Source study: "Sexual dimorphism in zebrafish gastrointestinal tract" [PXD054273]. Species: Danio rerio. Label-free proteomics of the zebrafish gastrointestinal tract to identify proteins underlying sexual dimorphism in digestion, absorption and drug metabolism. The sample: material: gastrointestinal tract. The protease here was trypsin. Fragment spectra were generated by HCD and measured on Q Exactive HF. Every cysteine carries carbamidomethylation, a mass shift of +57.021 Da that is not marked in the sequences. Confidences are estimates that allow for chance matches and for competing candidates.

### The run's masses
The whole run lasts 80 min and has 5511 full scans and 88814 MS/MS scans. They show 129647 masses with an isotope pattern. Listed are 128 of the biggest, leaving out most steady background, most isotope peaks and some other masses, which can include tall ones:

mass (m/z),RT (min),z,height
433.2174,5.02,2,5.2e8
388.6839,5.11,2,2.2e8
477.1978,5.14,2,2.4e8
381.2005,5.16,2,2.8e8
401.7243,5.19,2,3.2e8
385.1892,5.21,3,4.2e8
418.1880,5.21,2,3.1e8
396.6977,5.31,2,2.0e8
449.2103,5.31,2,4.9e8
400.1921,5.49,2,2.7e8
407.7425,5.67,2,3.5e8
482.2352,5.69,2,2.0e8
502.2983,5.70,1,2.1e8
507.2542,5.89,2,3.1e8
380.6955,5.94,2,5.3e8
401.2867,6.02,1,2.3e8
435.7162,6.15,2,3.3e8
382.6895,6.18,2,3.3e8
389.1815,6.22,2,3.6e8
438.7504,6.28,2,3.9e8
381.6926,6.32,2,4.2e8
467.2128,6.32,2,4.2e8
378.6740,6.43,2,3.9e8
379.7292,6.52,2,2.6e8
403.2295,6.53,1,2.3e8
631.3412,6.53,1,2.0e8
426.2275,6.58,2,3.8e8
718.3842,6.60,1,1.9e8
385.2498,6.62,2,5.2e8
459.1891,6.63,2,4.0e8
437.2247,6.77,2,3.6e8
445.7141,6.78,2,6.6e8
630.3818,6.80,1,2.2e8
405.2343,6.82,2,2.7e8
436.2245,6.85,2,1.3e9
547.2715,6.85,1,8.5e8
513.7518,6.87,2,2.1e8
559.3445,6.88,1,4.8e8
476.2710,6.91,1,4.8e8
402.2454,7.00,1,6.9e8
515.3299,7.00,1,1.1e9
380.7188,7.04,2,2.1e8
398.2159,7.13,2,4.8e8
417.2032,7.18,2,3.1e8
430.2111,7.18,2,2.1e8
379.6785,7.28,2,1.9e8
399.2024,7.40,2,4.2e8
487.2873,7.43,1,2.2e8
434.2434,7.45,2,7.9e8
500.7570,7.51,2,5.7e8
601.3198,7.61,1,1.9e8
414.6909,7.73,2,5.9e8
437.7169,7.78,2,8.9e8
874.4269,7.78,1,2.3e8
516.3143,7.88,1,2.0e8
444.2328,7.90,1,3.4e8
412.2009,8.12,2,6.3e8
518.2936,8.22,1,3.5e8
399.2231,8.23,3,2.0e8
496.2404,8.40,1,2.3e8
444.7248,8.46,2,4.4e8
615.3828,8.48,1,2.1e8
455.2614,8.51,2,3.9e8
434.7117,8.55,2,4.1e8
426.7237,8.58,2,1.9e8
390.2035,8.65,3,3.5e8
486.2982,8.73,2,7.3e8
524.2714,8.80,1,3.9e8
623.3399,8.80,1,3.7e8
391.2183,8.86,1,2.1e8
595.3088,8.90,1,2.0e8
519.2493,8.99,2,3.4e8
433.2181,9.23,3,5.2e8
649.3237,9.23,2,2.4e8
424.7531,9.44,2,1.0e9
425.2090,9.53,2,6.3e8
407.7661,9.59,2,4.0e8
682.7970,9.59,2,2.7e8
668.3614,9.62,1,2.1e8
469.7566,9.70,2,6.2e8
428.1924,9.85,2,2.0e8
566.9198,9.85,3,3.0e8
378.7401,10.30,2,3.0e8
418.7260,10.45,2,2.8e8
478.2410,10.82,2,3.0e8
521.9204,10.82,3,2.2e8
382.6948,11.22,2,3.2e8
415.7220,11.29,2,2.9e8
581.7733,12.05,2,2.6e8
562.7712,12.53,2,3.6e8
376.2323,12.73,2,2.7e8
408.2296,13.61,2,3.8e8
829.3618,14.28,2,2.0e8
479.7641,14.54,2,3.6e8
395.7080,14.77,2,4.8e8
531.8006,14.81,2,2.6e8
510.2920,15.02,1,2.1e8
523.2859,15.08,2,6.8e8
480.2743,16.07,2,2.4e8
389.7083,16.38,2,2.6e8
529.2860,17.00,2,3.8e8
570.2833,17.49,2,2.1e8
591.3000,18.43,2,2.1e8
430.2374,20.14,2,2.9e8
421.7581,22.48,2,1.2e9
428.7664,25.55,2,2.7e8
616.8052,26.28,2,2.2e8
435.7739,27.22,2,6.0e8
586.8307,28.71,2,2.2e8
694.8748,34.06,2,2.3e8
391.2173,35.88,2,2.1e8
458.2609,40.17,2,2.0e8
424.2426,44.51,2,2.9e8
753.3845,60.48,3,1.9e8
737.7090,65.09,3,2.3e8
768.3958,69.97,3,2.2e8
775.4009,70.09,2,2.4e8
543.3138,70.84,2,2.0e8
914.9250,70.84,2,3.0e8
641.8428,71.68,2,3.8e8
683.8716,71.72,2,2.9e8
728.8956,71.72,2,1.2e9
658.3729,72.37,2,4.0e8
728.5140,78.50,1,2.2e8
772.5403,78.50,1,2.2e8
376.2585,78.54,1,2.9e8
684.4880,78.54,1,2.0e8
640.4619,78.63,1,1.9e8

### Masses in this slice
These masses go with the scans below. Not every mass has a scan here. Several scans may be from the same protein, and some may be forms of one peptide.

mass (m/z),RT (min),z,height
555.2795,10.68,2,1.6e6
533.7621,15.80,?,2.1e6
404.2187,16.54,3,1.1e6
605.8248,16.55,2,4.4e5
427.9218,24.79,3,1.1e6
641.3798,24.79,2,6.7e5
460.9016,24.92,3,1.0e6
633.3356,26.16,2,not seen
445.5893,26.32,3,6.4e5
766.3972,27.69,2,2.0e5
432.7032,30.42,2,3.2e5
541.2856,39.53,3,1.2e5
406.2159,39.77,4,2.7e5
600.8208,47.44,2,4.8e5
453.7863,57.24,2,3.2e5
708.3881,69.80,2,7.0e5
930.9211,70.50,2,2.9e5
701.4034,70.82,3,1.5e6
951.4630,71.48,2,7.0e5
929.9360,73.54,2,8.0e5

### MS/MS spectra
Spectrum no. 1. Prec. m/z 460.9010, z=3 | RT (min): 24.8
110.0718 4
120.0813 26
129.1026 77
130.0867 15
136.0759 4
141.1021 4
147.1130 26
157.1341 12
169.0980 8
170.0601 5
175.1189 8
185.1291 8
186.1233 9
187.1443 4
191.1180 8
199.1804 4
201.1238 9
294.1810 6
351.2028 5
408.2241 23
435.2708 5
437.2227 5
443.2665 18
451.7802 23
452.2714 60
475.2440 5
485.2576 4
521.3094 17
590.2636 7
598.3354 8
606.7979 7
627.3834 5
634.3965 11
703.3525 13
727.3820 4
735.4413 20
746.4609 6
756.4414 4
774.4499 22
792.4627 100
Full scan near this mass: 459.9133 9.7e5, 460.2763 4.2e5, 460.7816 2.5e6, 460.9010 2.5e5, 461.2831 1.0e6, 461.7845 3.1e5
Putative peptide: APNENKEYFLR 90%
Fragment annotation: 120.08 -> imm F | 175.12 -> y1 | 598.34 -> y4 | 169.10 -> b2 | 606.80 -> y9^2+ | 437.22 -> y10^3+ | 435.27 -> y3 | 136.08 -> imm Y | 141.10 -> a2 | 485.26 -> y7^2+ | 727.38 -> y5

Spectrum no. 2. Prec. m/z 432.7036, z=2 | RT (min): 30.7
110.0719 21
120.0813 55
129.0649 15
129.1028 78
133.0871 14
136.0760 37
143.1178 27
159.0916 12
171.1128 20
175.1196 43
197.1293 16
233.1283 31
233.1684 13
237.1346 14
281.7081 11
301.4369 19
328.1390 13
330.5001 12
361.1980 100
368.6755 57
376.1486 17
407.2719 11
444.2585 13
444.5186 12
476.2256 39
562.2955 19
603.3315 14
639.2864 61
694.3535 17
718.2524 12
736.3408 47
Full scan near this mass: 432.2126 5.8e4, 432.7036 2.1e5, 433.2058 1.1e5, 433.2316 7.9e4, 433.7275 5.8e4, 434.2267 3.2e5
Putative peptide: GAPYDWR 99%
Fragment annotation: 361.20 -> y2 | 639.29 -> y4 | 368.68 -> y5^2+ | 736.34 -> y5 | 175.12 -> y1 | 476.23 -> y3 | 136.08 -> imm Y | 376.15 -> internal-PYD | 129.06 -> b2 | 159.09 -> imm W

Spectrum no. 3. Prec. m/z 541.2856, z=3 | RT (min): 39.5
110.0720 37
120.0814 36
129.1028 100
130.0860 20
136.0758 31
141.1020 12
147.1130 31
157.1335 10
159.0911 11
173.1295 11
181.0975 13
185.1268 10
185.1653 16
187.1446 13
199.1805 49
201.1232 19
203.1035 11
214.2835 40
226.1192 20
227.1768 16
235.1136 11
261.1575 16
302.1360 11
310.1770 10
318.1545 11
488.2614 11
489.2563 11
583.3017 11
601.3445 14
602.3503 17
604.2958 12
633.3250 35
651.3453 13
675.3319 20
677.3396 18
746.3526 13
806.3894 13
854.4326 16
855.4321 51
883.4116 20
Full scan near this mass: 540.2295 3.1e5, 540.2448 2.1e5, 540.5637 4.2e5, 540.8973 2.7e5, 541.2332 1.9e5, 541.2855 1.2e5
Putative peptide: LDKPSVVHYICYK 99%
Fragment annotation: 129.10 -> y1-18 | 110.07 -> imm H | 633.33 -> y10^2+ | 147.11 -> y1 | 136.08 -> imm Y | 130.09 -> y1-17 | 883.41 -> y6 | 201.12 -> a2 | 746.35 -> y5 | 583.30 -> y4 | 310.18 -> y2

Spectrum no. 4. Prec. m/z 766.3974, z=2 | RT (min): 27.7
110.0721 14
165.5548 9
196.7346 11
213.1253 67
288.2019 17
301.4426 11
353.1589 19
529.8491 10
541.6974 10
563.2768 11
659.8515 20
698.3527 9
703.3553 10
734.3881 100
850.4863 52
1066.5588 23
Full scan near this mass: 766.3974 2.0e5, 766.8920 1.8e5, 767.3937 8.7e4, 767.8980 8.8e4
Putative peptide: TNHLSEPPPGVDIR 90%
Fragment annotation: 850.49 -> y8 | 1066.56 -> y10 | 353.16 -> b3 | 288.20 -> y2 | 110.07 -> imm H

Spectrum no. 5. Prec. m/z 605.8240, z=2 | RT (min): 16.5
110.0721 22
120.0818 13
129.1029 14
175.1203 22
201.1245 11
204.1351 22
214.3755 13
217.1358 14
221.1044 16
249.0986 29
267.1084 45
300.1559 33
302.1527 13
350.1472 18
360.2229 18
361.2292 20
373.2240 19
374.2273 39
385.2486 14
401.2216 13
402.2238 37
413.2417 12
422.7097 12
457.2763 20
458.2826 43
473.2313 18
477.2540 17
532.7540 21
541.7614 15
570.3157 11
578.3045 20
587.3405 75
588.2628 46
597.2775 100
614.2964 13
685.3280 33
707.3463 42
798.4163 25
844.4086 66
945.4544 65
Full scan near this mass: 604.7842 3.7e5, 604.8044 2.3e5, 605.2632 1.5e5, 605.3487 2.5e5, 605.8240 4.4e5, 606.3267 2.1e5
Putative peptide: LADIIASDQHK 90%
Fragment annotation: 597.28 -> y5-17 | 685.33 -> y6 | 300.16 -> b3 | 798.42 -> y7 | 110.07 -> imm H | 129.10 -> y1-18 | 385.25 -> a4 | 614.30 -> y5 | 413.24 -> b4

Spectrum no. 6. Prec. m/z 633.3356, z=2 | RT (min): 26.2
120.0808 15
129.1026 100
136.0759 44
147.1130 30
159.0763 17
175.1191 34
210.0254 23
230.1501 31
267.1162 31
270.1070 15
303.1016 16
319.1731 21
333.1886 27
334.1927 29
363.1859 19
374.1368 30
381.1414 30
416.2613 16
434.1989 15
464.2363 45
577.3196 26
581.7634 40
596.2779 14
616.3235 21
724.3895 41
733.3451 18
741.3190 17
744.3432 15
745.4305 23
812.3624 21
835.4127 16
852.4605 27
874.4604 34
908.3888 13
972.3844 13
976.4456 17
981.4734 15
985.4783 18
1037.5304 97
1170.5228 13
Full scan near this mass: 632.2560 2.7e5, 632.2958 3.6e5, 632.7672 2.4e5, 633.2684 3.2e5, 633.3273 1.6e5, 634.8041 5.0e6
Putative peptide: no reliable match

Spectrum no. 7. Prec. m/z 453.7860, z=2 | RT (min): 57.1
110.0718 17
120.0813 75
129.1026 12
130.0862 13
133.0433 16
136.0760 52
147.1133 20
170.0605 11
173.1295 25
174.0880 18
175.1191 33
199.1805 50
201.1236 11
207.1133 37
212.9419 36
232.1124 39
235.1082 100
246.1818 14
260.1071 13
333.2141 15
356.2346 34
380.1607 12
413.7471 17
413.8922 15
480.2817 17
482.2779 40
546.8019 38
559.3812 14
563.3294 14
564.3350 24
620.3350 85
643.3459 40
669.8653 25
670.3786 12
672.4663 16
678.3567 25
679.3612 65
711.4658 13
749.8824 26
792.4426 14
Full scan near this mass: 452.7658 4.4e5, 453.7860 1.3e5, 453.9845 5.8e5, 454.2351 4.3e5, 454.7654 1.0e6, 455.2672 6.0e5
Putative peptide: AYISLLVK 75%
Fragment annotation: 235.11 -> b2 | 136.08 -> imm Y | 207.11 -> a2 | 147.11 -> y1 | 672.47 -> y6 | 246.18 -> y2 | 559.38 -> y5 | 130.09 -> y1-17 | 129.10 -> y1-18

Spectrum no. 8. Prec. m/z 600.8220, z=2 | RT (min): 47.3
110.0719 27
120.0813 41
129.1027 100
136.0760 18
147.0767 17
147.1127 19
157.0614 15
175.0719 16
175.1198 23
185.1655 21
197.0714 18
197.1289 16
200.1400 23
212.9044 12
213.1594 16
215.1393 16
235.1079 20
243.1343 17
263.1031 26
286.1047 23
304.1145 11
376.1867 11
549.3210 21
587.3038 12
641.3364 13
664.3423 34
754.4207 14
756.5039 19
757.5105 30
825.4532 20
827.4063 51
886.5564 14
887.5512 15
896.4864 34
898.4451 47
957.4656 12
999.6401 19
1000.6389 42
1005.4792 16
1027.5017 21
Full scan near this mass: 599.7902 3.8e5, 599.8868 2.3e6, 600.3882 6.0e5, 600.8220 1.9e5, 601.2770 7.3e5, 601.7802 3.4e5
Putative peptide: DFLALAQAHSK 99%
Fragment annotation: 129.10 -> y1-18 | 120.08 -> imm F | 110.07 -> imm H | 263.10 -> b2 | 235.11 -> a2 | 825.45 -> y8 | 147.11 -> y1 | 754.42 -> y7 | 641.34 -> y6 | 376.19 -> b3
Likely co-fragmented peptide: SSEAYDNFLR, 2+, precursor 601.28. Ions: 175.07 -> b2 | 175.12 -> y1 | 304.11 -> b3 | 664.34 -> y5 | 827.41 -> y6 | 898.45 -> y7

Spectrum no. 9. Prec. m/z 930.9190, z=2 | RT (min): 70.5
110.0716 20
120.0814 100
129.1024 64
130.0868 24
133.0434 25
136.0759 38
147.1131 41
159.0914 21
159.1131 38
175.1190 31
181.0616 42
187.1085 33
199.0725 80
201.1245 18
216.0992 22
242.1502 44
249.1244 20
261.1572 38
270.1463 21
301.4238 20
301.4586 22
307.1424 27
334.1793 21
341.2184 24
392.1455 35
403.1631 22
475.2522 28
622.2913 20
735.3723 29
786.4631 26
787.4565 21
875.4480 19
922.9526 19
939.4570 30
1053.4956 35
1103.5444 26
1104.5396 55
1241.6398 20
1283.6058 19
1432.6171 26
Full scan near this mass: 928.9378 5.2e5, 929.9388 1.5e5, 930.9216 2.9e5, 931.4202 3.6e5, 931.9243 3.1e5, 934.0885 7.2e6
Putative peptide: SVFEDTENGFLM[Oxidation]DVNK 99%
Fragment annotation: 120.08 -> imm F | 129.10 -> y1-18 | 147.11 -> y1 | 159.11 -> a2 | 261.16 -> y2 | 392.15 -> internal-FED | 1053.50 -> y9 | 187.11 -> b2 | 939.46 -> y8 | 735.37 -> y6 | 475.25 -> y4 | 130.09 -> y1-17 | 334.18 -> b3 | 622.29 -> y5 | 1283.61 -> y11

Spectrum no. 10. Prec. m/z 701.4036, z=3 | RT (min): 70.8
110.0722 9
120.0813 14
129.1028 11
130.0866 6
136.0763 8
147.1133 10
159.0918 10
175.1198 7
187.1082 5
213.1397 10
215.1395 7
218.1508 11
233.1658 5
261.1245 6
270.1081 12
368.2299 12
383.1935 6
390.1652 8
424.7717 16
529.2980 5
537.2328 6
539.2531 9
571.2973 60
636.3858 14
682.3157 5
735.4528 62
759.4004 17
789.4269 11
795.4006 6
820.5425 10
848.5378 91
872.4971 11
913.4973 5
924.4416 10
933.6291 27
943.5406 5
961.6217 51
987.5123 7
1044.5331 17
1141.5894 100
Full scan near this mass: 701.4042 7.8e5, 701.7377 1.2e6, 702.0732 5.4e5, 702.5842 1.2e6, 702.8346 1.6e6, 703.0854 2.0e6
Putative peptide: SVRPPVVLIPGDLGNQLEAK 99%
Fragment annotation: 1141.59 -> y11 | 848.54 -> b8 | 735.45 -> b7 | 571.30 -> y11^2+ | 961.62 -> b9 | 933.63 -> a9 | 759.40 -> y7 | 1044.53 -> y10 | 424.77 -> b8^2+ | 636.39 -> b6 | 368.23 -> b7^2+ | 270.11 -> internal-PGD | 218.15 -> y2 | 129.10 -> y1-18 | 820.54 -> a8 | 147.11 -> y1 | 987.51 -> y9 | 383.19 -> internal-IPGD | 130.09 -> y1-17 | 187.11 -> b2

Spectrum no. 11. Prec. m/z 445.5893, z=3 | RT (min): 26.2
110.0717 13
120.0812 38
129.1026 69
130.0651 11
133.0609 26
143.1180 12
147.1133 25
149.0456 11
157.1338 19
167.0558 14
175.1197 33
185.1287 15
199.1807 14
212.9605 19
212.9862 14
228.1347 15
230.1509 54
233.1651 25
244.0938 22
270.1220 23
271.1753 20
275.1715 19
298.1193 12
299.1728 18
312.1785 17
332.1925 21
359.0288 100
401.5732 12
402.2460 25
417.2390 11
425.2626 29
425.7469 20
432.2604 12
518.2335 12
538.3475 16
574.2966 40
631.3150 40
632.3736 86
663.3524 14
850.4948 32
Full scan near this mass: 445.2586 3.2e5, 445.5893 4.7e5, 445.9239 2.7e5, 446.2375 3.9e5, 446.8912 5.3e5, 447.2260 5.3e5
Putative peptide: DQLKPSQLLHR 99%
Fragment annotation: 175.12 -> y1 | 850.49 -> y7 | 425.26 -> y3 | 244.09 -> b2 | 425.75 -> y7^2+ | 312.18 -> y2 | 538.35 -> y4 | 110.07 -> imm H | 417.24 -> y7-17^2+

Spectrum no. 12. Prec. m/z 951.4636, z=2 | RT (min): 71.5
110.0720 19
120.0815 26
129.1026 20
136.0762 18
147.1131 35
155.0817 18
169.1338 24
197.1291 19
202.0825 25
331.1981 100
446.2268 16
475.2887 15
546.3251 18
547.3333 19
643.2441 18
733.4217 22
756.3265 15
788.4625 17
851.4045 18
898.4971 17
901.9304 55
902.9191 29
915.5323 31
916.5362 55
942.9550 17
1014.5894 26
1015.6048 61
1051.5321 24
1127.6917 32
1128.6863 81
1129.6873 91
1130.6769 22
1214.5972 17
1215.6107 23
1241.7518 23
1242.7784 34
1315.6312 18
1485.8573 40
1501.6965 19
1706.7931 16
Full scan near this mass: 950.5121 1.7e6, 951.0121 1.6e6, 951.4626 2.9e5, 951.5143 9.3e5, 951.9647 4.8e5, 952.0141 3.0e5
Putative peptide: VPGFGETYSLEYLDPSK 99%
Fragment annotation: 331.20 -> y3 | 901.93 -> y16^2+ | 147.11 -> y1 | 120.08 -> imm F | 169.13 -> a2 | 1051.53 -> y9 | 1215.61 -> y10 isotope | 129.10 -> y1-18 | 197.13 -> b2 | 1501.70 -> y13 | 136.08 -> imm Y | 1214.60 -> y10 | 942.96 -> precursor-17^2+ | 446.23 -> y4

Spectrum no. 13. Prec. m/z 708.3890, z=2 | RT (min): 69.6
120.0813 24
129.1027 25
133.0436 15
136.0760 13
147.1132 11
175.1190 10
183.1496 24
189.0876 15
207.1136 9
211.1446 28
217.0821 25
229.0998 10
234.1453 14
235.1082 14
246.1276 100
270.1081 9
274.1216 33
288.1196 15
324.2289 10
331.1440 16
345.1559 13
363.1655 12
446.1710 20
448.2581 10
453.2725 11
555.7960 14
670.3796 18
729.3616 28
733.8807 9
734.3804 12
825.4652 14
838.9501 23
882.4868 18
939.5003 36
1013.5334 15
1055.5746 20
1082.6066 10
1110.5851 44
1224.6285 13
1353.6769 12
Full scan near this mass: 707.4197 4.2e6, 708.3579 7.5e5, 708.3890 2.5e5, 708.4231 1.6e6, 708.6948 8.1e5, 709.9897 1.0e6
Putative peptide: AYVSLGPPWAGVAK 90%
Fragment annotation: 129.10 -> y1-18 | 882.49 -> y9 | 825.47 -> y8 | 235.11 -> b2 | 136.08 -> imm Y | 147.11 -> y1 | 1082.61 -> y11 | 207.11 -> a2

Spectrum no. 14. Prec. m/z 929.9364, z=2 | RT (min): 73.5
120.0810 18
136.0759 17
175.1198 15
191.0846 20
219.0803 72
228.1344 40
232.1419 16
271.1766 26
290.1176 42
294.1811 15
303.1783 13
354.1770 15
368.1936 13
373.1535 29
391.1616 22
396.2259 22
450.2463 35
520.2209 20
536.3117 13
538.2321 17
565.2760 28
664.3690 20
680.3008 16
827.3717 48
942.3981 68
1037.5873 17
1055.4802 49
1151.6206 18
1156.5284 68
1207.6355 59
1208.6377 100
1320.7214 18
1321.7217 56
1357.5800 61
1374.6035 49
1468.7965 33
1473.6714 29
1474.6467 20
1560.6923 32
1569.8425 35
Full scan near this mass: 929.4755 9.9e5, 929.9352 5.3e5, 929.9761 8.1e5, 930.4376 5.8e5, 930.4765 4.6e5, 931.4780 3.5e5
Putative peptide: unassigned

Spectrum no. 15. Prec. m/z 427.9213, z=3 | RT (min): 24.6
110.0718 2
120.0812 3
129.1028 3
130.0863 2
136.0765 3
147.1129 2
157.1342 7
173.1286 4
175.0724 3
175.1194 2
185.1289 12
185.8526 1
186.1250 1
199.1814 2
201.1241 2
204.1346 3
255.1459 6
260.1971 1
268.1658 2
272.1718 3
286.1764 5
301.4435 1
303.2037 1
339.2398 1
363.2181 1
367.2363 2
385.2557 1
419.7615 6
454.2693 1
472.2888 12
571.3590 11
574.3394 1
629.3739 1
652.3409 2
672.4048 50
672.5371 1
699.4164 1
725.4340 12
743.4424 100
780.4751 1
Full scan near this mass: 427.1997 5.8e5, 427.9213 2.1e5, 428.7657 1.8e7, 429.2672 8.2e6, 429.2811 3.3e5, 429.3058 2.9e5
Putative peptide: VTTTVHNIIVGK 90%
Fragment annotation: 286.18 -> y3-17 | 173.13 -> a2 | 204.13 -> y2 | 129.10 -> y1-18 | 201.12 -> b2 | 147.11 -> y1 | 130.09 -> y1-17 | 110.07 -> imm H | 780.48 -> y7 | 303.20 -> y3 | 186.13 -> y2-18

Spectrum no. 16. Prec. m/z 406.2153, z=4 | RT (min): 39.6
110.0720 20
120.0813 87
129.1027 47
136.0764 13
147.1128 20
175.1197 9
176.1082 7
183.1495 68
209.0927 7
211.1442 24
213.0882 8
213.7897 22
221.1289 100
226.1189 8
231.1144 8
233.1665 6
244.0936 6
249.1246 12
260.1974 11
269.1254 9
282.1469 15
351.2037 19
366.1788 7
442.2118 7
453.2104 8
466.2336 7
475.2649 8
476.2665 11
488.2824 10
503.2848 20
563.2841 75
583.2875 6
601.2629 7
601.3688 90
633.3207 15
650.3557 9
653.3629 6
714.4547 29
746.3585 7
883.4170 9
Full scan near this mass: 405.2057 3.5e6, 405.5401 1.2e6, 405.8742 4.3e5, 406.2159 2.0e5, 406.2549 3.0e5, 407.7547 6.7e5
The same neutral mass as scan 3, at another charge and at about the same time. Shared peaks include that scan's y1, y4, y5, y6 and y10^2+.
Putative peptide: LDKPSVVHYICYK 90%
Fragment annotation: 129.10 -> y1-18 | 110.07 -> imm H | 147.11 -> y1 | 633.32 -> y10^2+ | 136.08 -> imm Y | 883.42 -> y6 | 746.36 -> y5 | 442.21 -> y6^2+ | 583.29 -> y4

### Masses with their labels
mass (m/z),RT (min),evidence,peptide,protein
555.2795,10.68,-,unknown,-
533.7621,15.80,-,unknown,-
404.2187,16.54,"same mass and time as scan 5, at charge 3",LADIIASDQHK,nup107
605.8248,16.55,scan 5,LADIIASDQHK,nup107
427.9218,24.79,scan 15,VTTTVHNIIVGK,osbp
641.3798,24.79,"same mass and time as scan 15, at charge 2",VTTTVHNIIVGK,osbp
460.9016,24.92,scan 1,APNENKEYFLR,pla2g15
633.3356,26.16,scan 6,unknown,-
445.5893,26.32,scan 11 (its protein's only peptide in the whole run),DQLKPSQLLHR,dysf (rests on one peptide)
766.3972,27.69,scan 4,TNHLSEPPPGVDIR,pla2g15
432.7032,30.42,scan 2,GAPYDWR,pla2g15
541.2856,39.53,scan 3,LDKPSVVHYICYK,pla2g15
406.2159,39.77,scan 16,LDKPSVVHYICYK,pla2g15
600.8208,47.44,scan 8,DFLALAQAHSK,osbp
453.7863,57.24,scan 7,AYISLLVK (uncertain),"nup107, if the peptide is right"
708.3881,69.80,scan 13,AYVSLGPPWAGVAK,pla2g15
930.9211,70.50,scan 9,SVFEDTENGFLM[Oxidation]DVNK,ppt1
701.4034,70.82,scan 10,SVRPPVVLIPGDLGNQLEAK,pla2g15
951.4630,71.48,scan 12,VPGFGETYSLEYLDPSK,pla2g15
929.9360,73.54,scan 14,unknown,-

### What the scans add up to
- Scans 1, 2, 3, 4, 10, 12, 13 and 16: 7 peptides of Lysosomal phospholipase A and acyltransferase precursor (pla2g15, A0AB13A862). These scans cover residues 38-70, 104-134, 161-167, 169-179 and 225-238 of its 415 residues.
- Scans 8 and 15: 2 peptides of Oxysterol-binding protein (osbp, A0AB32TLT7). These scans cover residues 208-218 and 527-538 of its 832 residues.